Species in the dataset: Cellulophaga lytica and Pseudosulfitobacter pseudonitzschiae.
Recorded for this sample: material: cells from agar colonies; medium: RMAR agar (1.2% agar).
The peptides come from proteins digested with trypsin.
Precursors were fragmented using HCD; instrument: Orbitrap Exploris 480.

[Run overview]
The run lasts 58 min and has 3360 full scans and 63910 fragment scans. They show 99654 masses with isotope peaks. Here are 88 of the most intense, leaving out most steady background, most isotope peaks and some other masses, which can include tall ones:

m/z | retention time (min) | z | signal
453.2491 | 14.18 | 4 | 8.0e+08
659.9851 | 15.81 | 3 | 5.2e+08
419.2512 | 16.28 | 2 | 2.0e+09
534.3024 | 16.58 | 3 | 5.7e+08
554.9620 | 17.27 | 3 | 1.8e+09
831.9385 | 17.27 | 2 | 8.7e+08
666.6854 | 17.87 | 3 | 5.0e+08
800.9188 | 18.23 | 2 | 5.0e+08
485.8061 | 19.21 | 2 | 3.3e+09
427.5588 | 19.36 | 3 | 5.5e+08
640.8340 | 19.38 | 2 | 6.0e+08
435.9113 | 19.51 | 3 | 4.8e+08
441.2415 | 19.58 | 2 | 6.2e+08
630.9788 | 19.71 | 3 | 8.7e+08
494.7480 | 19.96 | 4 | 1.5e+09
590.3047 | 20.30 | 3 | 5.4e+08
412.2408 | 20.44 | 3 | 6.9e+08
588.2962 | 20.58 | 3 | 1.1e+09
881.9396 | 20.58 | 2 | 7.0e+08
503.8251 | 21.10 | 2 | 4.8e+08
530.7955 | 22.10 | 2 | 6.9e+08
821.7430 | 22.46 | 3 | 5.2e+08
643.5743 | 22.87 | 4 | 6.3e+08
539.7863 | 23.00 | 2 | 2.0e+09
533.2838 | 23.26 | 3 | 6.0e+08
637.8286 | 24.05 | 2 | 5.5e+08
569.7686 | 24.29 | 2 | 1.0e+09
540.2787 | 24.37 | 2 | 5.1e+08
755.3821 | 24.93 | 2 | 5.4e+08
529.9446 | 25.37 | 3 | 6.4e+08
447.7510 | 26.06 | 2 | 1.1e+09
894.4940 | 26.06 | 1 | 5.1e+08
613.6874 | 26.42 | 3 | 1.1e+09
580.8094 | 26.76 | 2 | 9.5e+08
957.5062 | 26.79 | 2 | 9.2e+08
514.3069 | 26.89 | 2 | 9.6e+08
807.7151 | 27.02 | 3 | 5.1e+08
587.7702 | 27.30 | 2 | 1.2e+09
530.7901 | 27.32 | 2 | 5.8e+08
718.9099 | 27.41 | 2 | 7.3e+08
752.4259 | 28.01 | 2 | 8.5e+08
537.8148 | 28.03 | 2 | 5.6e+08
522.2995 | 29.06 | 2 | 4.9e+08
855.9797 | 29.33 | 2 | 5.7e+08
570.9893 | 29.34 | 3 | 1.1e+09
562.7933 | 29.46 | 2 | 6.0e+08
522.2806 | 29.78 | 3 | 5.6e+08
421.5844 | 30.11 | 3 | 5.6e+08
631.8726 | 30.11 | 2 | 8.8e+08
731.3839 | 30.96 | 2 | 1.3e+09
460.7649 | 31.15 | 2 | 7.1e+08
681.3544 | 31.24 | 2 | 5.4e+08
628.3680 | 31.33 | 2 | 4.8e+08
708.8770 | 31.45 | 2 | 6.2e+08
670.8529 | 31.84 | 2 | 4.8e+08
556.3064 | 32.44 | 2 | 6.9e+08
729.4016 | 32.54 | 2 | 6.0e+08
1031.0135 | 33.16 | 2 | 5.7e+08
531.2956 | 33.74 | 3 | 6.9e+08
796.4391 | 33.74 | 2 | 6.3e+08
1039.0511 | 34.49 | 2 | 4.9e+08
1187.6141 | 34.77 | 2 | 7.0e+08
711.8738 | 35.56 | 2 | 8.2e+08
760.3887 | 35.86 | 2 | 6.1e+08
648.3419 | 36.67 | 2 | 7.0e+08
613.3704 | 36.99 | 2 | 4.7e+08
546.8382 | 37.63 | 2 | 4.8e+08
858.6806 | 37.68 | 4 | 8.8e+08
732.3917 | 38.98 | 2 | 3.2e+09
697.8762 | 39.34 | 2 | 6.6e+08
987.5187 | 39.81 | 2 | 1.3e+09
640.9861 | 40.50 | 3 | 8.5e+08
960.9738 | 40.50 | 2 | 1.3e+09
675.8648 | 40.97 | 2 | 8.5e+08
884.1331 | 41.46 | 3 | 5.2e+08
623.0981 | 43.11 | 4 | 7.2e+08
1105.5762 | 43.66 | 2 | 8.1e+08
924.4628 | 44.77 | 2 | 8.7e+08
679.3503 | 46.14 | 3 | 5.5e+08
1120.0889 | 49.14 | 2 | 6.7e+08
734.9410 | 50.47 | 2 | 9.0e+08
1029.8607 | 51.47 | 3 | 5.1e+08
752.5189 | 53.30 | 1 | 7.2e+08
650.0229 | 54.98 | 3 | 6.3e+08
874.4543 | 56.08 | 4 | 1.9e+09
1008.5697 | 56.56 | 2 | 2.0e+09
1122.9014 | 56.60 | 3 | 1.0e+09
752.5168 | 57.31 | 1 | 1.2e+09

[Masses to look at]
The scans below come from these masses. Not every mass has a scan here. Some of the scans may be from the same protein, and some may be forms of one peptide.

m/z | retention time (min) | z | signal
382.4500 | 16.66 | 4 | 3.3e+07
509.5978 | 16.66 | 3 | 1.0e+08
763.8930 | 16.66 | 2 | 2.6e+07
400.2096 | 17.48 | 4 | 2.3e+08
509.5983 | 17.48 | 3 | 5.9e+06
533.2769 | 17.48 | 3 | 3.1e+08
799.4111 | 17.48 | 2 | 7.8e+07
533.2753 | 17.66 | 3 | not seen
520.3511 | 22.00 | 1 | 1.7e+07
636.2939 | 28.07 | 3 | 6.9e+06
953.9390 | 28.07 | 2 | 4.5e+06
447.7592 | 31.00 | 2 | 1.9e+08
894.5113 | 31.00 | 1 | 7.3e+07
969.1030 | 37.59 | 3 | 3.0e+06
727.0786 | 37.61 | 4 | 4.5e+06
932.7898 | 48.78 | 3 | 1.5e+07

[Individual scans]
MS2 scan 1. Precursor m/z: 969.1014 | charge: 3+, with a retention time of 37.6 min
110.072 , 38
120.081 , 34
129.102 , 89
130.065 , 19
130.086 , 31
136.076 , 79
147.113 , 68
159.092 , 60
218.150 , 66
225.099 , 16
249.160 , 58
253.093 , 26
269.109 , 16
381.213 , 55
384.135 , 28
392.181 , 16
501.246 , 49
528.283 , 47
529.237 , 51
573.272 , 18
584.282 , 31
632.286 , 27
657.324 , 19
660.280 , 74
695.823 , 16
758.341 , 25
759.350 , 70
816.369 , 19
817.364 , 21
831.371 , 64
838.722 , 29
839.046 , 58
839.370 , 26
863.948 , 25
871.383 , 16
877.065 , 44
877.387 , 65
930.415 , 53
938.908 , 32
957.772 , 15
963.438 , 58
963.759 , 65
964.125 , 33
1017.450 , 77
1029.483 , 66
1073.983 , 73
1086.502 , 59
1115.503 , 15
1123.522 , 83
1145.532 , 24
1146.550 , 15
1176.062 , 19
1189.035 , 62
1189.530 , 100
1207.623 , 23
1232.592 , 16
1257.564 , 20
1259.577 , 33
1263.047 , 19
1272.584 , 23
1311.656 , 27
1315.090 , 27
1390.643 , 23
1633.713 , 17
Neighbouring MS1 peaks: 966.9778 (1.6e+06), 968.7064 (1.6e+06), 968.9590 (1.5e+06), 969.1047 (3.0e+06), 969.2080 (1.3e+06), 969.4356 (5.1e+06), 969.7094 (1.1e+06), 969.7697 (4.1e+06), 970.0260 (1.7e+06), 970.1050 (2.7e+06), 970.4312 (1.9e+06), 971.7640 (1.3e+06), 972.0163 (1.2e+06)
Fragment matches:
y1	147.113
y2	218.150
y3	381.213
y4	528.283
y5	657.324
y6	831.371
y7	1017.450
y8	1145.532
y8++	573.272
y9	1259.577
y10	1390.643
y10++	695.823
y12	1633.713
y12++	817.364
y14++	938.908
y17++	1073.983
y18++	1123.522
y19++	1189.035
y20++	1257.564
y21++	1315.090
b3	392.181
b4	529.237
b5	660.280
b6	759.350
b7	816.369
b8	930.415
b9	1029.483
b10	1086.502
b11	1272.584
b13++	758.341
b20++	1263.047
y1-H2O	129.102
y1-NH3	130.086
a2	249.160
a4	501.246
a5	632.286
p-NH3+++	963.438
internal DH-CO	225.099
internal DH	253.093
internal HM	269.109
internal DHM	384.135
imm(H)	110.072
imm(F)	120.081
imm(Y)	136.076
imm(W)	159.092
y19++ M+1	1189.530
Putative peptide: YIDHMVGNVGWNEMNKWC[+71.0371]EFYAK
Match confidence: probable, 90%
Could also be: n/a
Protein: 4-hydroxyphenylpyruvate dioxygenase (Celly_1077, F0REV1)

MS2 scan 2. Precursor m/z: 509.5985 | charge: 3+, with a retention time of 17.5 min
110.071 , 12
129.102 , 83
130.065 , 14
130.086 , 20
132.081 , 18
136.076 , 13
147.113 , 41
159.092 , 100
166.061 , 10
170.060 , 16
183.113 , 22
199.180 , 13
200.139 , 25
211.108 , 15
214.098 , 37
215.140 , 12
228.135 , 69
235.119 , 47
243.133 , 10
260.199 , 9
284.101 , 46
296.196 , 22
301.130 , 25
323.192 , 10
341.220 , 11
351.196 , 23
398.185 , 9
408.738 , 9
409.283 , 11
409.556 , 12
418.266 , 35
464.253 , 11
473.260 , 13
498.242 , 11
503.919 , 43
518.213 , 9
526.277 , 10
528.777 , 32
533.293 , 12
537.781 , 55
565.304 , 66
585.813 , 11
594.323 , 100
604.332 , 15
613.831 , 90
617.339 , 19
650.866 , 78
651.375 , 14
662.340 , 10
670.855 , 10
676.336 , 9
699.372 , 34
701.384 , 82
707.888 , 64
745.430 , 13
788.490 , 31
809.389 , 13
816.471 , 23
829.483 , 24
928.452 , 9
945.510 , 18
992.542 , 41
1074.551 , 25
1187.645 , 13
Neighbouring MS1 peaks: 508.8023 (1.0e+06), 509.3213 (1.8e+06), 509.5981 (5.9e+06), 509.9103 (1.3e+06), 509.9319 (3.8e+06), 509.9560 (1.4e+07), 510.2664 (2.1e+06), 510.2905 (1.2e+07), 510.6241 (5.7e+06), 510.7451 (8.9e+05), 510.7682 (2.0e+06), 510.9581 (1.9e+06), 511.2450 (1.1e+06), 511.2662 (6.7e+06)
Fragment matches:
y1	147.113
y2	260.199
y4	418.266
y5	533.293
y6	604.332
y7	701.384
y7++	351.196
y8	829.483
y9	992.542
y10++	565.304
y11++	613.831
y11+++	409.556
y12++	670.855
b2	301.130
b3	398.185
y1-H2O	129.102
y1-NH3	130.086
y12-NH3++	662.340
b2-NH3	284.101
b4-NH3	518.213
p-NH3+++	503.919
internal PH	235.119
internal PHYK	526.277
imm(H)	110.071
imm(Y)	136.076
imm(W)	159.092
Putative peptide: WNPHYKPADTGLK
Match confidence: secure, 99%
Could also be: n/a
Protein: 4-hydroxyphenylpyruvate dioxygenase (Celly_1077, F0REV1)

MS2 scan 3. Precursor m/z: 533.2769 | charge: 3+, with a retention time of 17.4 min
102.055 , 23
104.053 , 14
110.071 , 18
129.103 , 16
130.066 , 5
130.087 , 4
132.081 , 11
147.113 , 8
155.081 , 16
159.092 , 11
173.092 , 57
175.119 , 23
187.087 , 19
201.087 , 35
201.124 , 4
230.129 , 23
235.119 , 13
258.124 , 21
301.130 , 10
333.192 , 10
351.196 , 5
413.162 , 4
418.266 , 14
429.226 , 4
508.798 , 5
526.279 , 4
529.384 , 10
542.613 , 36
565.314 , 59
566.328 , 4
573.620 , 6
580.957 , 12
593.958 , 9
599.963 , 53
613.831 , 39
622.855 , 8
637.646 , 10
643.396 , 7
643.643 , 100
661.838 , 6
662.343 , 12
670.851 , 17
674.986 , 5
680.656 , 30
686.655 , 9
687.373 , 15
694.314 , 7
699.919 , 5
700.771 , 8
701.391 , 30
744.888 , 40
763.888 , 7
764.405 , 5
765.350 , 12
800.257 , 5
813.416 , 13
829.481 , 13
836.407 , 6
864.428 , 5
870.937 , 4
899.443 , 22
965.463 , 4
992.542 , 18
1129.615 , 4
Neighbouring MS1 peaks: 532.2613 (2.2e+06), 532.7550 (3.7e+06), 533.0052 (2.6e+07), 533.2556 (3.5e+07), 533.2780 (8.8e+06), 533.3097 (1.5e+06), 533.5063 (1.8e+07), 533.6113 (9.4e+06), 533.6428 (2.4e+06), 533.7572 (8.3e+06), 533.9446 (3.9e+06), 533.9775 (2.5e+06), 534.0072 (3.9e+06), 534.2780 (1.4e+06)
Compared with scan 2, this peptide measures about 71.04 Da heavier. The two peak together, so the shorter may have broken off the longer in the ion source. Recurring here: scan 2's y1, y4, y7, y7++, y8, y9, y11++ and y12++.
Fragment matches:
y1	147.113
y4	418.266
y7	701.391
y7++	351.196
y8	829.481
y9	992.542
y10	1129.615
y11++	613.831
y12++	670.851
y13++	763.888
b2	258.124
y1-H2O	129.103
y1-NH3	130.087
y4-NH3++	201.124
y12-H2O++	661.838
y12-NH3++	662.343
a2	230.129
internal HYK	429.226
internal PHYK	526.279
imm(H)	110.071
imm(W)	159.092
Putative peptide: AWNPHYKPADTGLK
Match confidence: secure, 99%
Could also be: n/a
Protein: 4-hydroxyphenylpyruvate dioxygenase (Celly_1077, F0REV1)

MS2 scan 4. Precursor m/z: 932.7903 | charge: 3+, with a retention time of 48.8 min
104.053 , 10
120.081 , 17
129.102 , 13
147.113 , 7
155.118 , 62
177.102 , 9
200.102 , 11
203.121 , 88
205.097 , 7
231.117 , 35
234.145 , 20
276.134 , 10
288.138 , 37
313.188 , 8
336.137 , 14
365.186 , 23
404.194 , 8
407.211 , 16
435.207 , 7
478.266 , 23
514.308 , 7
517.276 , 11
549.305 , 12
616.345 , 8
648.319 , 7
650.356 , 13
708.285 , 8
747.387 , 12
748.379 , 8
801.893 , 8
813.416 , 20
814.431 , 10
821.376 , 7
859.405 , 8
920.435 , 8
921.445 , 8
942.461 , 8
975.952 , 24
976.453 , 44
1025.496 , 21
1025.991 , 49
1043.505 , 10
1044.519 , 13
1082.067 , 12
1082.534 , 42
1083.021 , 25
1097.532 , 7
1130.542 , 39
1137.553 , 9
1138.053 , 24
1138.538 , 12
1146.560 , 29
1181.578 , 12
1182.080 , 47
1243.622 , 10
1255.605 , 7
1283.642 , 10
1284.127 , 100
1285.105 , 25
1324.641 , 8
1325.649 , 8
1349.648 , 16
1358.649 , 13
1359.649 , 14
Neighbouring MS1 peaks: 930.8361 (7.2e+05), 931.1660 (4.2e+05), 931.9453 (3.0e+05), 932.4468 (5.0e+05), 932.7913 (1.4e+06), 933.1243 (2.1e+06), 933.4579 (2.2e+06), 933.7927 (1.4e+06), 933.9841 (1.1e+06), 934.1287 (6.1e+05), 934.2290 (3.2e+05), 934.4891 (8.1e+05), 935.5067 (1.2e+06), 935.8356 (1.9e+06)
Fragment matches:
y1	147.113
y2	234.145
y3	365.186
y4	478.266
y5	549.305
y6	650.356
y7	813.416
y7++	407.211
y8	942.461
y9	1043.505
y10	1130.542
y11	1243.622
y12	1358.649
y17++	975.952
y18++	1025.496
y21++	1181.578
y23++	1283.642
b2	231.117
b3	288.138
b4	435.207
b7	747.387
y1-H2O	129.102
y20-NH3++	1137.553
a2	203.121
internal GF-CO	177.102
internal AQ	200.102
internal GF	205.097
internal GFA	276.134
internal AQL	313.188
internal MGF	336.137
internal GFAQ	404.194
imm(M)	104.053
imm(F)	120.081
y17++ M+1	976.453
y18++ M+1	1025.991
y20-NH3++ M+1	1138.053
y12 M+1	1359.649
Putative peptide: VMGFAQLVSFDDKDISTEYTALMSK
Match confidence: secure, 99%
Could also be: n/a
Protein: 4-hydroxyphenylpyruvate dioxygenase (Celly_1077, F0REV1)

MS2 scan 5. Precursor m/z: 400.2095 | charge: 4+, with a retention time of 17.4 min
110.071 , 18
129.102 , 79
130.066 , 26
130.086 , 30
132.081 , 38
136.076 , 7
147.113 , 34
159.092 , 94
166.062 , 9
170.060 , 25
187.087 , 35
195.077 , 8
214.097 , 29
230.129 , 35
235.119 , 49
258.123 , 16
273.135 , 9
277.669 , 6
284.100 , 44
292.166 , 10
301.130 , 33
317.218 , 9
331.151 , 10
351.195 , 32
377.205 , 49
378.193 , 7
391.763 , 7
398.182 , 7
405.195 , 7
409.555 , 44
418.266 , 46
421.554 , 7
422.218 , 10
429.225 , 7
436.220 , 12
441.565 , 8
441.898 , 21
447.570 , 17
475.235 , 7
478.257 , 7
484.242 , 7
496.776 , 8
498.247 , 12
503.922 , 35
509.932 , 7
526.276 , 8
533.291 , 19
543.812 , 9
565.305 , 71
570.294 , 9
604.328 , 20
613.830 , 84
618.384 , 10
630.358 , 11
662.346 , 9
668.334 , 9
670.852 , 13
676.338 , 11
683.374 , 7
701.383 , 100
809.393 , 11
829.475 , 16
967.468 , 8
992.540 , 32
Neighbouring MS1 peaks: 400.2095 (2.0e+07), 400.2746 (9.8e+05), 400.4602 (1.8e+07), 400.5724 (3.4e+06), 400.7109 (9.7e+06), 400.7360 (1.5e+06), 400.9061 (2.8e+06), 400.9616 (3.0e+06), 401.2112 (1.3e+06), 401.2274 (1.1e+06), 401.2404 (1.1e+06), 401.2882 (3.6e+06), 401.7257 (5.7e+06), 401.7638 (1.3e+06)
The same neutral mass as scan 3, at another charge and at about the same time. Recurring here: scan 3's y1, y4, y7, y7++, y8, y9, y11++ and y12++.
Fragment matches:
y1	147.113
y3	317.218
y4	418.266
y5	533.291
y6	604.328
y7	701.383
y7++	351.195
y8	829.475
y9	992.540
y9++	496.776
y10++	565.305
y10+++	377.205
y11++	613.830
y11+++	409.555
y12++	670.852
y12+++	447.570
b2	258.123
y1-H2O	129.102
y1-NH3	130.086
y7-H2O	683.374
a2	230.129
internal PH	235.119
internal WN-CO	273.135
internal YK	292.166
internal WN	301.130
internal WNP	398.182
internal HYK	429.225
internal PHYK	526.276
imm(H)	110.071
imm(Y)	136.076
imm(W)	159.092
Putative peptide: AWNPHYKPADTGLK
Match confidence: secure, 99%
Could also be: n/a
Protein: 4-hydroxyphenylpyruvate dioxygenase (Celly_1077, F0REV1)

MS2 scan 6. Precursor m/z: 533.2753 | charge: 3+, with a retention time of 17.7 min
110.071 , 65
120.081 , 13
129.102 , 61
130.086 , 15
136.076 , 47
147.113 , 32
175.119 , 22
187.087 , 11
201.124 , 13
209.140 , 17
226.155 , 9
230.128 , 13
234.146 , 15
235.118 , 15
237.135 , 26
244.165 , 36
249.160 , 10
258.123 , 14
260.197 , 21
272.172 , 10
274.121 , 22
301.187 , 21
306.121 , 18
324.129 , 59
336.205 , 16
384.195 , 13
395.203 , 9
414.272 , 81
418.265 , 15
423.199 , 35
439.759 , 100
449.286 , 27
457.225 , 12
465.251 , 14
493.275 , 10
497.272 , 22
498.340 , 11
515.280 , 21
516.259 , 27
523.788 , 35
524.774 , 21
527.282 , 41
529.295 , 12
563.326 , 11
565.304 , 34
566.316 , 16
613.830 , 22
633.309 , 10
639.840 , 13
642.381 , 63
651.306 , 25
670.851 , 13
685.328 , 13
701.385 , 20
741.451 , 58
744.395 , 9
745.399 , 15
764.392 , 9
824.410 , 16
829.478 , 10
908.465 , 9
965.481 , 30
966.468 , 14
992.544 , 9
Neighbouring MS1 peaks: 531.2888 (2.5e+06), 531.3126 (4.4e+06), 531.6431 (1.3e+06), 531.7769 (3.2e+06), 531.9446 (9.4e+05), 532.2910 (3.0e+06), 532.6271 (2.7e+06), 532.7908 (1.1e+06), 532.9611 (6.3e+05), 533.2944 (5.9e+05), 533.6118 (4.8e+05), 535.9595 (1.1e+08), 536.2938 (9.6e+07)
Same precursor as scan 3 and at about the same time. Recurring here: that scan's b2, y1, y4, y7, y8, y9, y11++ and y12++.
Fragment matches:
y1	147.113
y2	260.197
y4	418.265
y7	701.385
y8	829.478
y9	992.544
y10++	565.304
y11++	613.830
y12++	670.851
b2	258.123
y1-H2O	129.102
y1-NH3	130.086
y4-NH3++	201.124
y5-H2O	515.280
a2	230.128
imm(H)	110.071
imm(Y)	136.076
Putative peptide: AWNPHYKPADTGLK
Match confidence: secure, 99%
Could also be: n/a
Protein: 4-hydroxyphenylpyruvate dioxygenase (Celly_1077, F0REV1)

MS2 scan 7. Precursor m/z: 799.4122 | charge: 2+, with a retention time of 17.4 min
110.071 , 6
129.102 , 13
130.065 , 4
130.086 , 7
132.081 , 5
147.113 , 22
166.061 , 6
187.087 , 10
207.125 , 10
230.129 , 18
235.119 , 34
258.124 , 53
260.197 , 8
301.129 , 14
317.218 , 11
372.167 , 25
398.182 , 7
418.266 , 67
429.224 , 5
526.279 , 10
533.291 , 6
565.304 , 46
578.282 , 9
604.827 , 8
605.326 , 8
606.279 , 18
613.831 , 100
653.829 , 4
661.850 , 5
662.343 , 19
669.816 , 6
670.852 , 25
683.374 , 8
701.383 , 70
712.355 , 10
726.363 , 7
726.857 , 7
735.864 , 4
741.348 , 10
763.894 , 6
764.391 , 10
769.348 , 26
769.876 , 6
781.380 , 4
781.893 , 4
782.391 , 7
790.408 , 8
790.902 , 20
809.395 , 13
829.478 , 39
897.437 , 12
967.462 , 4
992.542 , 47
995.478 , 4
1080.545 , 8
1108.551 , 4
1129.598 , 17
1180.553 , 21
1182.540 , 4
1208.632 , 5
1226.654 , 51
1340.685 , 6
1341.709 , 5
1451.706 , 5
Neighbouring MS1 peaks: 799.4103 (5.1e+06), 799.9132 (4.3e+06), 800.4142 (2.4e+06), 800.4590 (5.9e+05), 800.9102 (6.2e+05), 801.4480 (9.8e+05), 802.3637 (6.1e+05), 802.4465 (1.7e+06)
Same neutral mass as scan 5, in a different charge state and at about the same time. Shared peaks include that scan's y4, y5, y7, y8, y9, y10++, y11++ and y12++.
Fragment matches:
y1	147.113
y2	260.197
y3	317.218
y4	418.266
y5	533.291
y7	701.383
y8	829.478
y9	992.542
y10	1129.598
y10++	565.304
y11	1226.654
y11++	613.831
y12	1340.685
y12++	670.852
y13++	763.894
b2	258.124
b3	372.167
b5	606.279
b6	769.348
b7	897.437
b10	1180.553
b12++	669.816
b13	1451.706
b13++	726.363
y1-H2O	129.102
y1-NH3	130.086
y7-H2O	683.374
y11-H2O++	604.827
y12-H2O++	661.850
y12-NH3++	662.343
a2	230.129
a5	578.282
a6	741.348
p-H2O++	790.408
p-NH3++	790.902
internal PH-CO	207.125
internal PH	235.119
internal WN	301.129
internal WNP	398.182
internal HYK	429.224
internal PHYK	526.279
imm(H)	110.071
y11-H2O++ M+1	605.326
y13++ M+1	764.391
Putative peptide: AWNPHYKPADTGLK
Match confidence: secure, 99%
Could also be: n/a
Protein: 4-hydroxyphenylpyruvate dioxygenase (Celly_1077, F0REV1)

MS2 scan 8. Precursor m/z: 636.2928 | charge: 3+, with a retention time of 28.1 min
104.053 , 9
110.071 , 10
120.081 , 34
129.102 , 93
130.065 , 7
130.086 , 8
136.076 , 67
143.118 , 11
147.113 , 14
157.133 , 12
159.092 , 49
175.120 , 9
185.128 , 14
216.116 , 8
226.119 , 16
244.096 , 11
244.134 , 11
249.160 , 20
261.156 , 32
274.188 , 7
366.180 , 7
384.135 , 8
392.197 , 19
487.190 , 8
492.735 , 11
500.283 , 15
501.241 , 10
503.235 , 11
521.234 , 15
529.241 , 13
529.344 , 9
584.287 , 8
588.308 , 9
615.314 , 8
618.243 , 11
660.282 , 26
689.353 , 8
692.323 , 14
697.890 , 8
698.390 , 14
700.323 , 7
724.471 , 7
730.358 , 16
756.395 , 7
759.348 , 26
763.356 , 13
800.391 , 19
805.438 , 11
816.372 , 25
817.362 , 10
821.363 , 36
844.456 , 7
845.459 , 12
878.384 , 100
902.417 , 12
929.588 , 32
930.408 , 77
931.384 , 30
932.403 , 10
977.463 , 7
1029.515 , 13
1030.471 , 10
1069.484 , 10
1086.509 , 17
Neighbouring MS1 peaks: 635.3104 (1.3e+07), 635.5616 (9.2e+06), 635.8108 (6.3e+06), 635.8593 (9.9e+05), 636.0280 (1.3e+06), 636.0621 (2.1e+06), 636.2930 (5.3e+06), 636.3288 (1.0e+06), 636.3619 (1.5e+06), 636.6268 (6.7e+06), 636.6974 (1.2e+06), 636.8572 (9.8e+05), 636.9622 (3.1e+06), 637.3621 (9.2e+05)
Compared with scan 1, the neutral mass is about 998.43 Da lighter. Recurring here: that scan's b4, b5, b6, b7, b8, b10 and y1. Shifted by that mass: that scan's y9 to 261.156 (y2 here).
Fragment matches:
y1	147.113
y2	261.156
y3	392.197
y4	521.234
y6	821.363
y7	878.384
b4	529.241
b5	660.282
b6	759.348
b7	816.372
b8	930.408
b10	1086.509
y1-H2O	129.102
y1-NH3	130.086
b10-NH3	1069.484
a2	249.160
a8	902.417
internal IDH	366.180
internal DHM	384.135
imm(M)	104.053
imm(H)	110.071
imm(Y)	136.076
imm(W)	159.092
Putative peptide: YIDHMVGNVGWNEMNK
Match confidence: secure, 99%
Could also be: n/a
Protein: 4-hydroxyphenylpyruvate dioxygenase (Celly_1077, F0REV1)

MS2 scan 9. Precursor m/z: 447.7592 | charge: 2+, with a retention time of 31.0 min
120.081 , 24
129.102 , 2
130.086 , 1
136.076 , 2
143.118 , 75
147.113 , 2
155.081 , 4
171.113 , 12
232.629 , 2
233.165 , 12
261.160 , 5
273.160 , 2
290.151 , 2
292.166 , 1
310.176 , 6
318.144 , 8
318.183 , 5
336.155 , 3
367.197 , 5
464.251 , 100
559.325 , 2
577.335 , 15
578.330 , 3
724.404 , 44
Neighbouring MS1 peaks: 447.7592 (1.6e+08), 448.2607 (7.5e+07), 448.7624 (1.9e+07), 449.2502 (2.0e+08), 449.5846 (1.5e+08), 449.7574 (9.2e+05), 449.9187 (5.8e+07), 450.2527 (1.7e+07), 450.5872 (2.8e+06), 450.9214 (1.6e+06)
Fragment matches:
y1	147.113
y2	310.176
y3	367.197
y4	464.251
y4++	232.629
y5	577.335
y6	724.404
b2	171.113
b3	318.183
y1-H2O	129.102
y1-NH3	130.086
y2-H2O	292.166
a2	143.118
internal PG	155.081
internal IF-CO	233.165
internal IF	261.160
internal PGY	318.144
imm(F)	120.081
imm(Y)	136.076
Putative peptide: GIFLPGYK
Match confidence: secure, 99%
Could also be: n/a
Protein: 4-hydroxyphenylpyruvate dioxygenase (Celly_1077, F0REV1)

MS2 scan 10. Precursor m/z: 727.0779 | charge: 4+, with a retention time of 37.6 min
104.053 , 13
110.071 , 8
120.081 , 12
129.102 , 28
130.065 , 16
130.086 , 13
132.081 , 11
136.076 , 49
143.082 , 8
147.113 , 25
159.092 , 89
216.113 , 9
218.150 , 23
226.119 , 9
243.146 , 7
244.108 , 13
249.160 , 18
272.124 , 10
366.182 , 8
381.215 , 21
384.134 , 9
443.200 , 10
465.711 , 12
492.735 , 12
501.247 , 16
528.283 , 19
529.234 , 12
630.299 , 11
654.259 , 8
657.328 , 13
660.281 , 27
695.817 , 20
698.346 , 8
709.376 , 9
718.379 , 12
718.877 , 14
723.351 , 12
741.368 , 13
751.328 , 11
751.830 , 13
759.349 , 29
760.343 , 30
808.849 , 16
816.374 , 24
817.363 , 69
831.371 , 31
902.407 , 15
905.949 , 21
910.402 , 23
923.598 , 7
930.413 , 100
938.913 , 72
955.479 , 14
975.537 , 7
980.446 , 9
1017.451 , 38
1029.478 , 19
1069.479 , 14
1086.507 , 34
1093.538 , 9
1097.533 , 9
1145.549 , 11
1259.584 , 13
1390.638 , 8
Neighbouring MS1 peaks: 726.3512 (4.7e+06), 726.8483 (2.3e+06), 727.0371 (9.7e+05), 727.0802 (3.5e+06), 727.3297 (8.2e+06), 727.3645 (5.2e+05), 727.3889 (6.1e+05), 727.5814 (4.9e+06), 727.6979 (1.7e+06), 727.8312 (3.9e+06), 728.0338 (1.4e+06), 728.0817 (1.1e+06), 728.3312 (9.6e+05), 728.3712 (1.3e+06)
The same neutral mass as scan 1, at another charge and at about the same time. Shared peaks include that scan's y6, y7, y8, y9, y10, y10++, y12++ and y14++.
Fragment matches:
y1	147.113
y2	218.150
y3	381.215
y4	528.283
y5	657.328
y6	831.371
y7	1017.451
y8	1145.549
y9	1259.584
y9++	630.299
y10	1390.638
y10++	695.817
y11++	760.343
y12++	817.363
y13++	910.402
y14++	938.913
b4	529.234
b5	660.281
b6	759.349
b7	816.374
b8	930.413
b8++	465.711
b9	1029.478
b10	1086.507
y1-H2O	129.102
y1-NH3	130.086
y11-H2O++	751.328
y11-NH3++	751.830
y12-NH3++	808.849
b10-NH3	1069.479
a2	249.160
a4	501.247
internal GW-CO	216.113
internal NK	243.146
internal GW	244.108
internal DHM	384.134
imm(M)	104.053
imm(H)	110.071
imm(F)	120.081
imm(Y)	136.076
imm(W)	159.092
Putative peptide: YIDHMVGNVGWNEMNKWC[+71.0371]EFYAK
Match confidence: probable, 90%
Could also be: n/a
Protein: 4-hydroxyphenylpyruvate dioxygenase (Celly_1077, F0REV1)

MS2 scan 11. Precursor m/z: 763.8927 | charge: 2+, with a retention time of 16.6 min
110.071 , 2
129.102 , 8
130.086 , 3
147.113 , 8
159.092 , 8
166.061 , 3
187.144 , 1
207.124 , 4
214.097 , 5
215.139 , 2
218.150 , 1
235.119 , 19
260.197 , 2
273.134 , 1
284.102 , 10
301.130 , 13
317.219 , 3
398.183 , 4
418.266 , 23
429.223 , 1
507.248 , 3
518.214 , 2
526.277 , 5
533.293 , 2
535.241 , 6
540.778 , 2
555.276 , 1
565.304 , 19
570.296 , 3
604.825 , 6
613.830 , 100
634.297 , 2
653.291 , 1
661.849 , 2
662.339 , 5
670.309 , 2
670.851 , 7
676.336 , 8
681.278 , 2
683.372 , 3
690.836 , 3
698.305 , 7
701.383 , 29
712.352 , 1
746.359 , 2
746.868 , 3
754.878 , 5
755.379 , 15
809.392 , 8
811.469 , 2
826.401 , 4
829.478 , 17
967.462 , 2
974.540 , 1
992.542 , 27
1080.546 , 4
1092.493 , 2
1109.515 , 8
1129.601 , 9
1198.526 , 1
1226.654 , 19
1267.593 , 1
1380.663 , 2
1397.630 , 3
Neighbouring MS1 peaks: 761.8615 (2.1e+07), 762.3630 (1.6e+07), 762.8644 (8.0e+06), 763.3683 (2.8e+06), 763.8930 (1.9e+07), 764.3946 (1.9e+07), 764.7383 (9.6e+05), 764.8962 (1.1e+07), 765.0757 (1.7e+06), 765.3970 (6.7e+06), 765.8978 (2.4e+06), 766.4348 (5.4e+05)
The same neutral mass as scan 2, in a different charge state. Recurring here: that scan's y4, y5, y7, y8, y9, y10++, y11++ and y12++.
Fragment matches:
y1	147.113
y2	260.197
y3	317.219
y4	418.266
y5	533.293
y7	701.383
y8	829.478
y9	992.542
y10	1129.601
y10++	565.304
y11	1226.654
y11++	613.830
y12++	670.851
b2	301.130
b3	398.183
b4	535.241
b5	698.305
b6	826.401
b9	1109.515
b11	1267.593
b11++	634.297
b12	1380.663
b12++	690.836
y1-H2O	129.102
y1-NH3	130.086
y7-H2O	683.372
y8-H2O	811.469
y9-H2O	974.540
y11-H2O++	604.825
y12-H2O++	661.849
y12-NH3++	662.339
b2-NH3	284.102
b4-NH3	518.214
b5-NH3	681.278
b9-NH3	1092.493
a2	273.134
a4	507.248
a5	670.309
p-NH3++	755.379
internal PH-CO	207.124
internal PH	235.119
internal HYK	429.223
internal PHYK	526.277
internal PADTGL	555.276
imm(H)	110.071
imm(W)	159.092
Putative peptide: WNPHYKPADTGLK
Match confidence: secure, 99%
Could also be: n/a
Protein: 4-hydroxyphenylpyruvate dioxygenase (Celly_1077, F0REV1)

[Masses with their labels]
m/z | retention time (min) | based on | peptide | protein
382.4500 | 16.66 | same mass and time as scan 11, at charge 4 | WNPHYKPADTGLK | 4-hydroxyphenylpyruvate dioxygenase (F0REV1)
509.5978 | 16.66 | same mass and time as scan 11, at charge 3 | WNPHYKPADTGLK | 4-hydroxyphenylpyruvate dioxygenase (F0REV1)
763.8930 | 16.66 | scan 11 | WNPHYKPADTGLK | 4-hydroxyphenylpyruvate dioxygenase (F0REV1)
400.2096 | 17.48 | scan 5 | AWNPHYKPADTGLK | 4-hydroxyphenylpyruvate dioxygenase (F0REV1)
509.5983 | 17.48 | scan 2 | WNPHYKPADTGLK | 4-hydroxyphenylpyruvate dioxygenase (F0REV1)
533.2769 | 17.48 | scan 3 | AWNPHYKPADTGLK | 4-hydroxyphenylpyruvate dioxygenase (F0REV1)
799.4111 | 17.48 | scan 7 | AWNPHYKPADTGLK | 4-hydroxyphenylpyruvate dioxygenase (F0REV1)
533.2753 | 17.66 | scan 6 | AWNPHYKPADTGLK | 4-hydroxyphenylpyruvate dioxygenase (F0REV1)
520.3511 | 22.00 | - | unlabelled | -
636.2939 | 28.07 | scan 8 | YIDHMVGNVGWNEMNK | 4-hydroxyphenylpyruvate dioxygenase (F0REV1)
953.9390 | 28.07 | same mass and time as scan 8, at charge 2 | YIDHMVGNVGWNEMNK | 4-hydroxyphenylpyruvate dioxygenase (F0REV1)
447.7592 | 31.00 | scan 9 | GIFLPGYK | 4-hydroxyphenylpyruvate dioxygenase (F0REV1)
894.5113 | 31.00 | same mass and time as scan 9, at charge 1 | GIFLPGYK | 4-hydroxyphenylpyruvate dioxygenase (F0REV1)
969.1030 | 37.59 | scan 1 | YIDHMVGNVGWNEMNKWC[+71.0371]EFYAK | 4-hydroxyphenylpyruvate dioxygenase (F0REV1)
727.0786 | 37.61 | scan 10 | YIDHMVGNVGWNEMNKWC[+71.0371]EFYAK | 4-hydroxyphenylpyruvate dioxygenase (F0REV1)
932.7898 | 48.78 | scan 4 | VMGFAQLVSFDDKDISTEYTALMSK | 4-hydroxyphenylpyruvate dioxygenase (F0REV1)

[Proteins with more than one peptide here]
- Scans 1, 2, 3, 4, 5, 6, 7, 8, 9, 10 and 11: 6 peptides of 4-hydroxyphenylpyruvate dioxygenase (Celly_1077, F0REV1). These scans cover residues 161-230 of its 380 residues.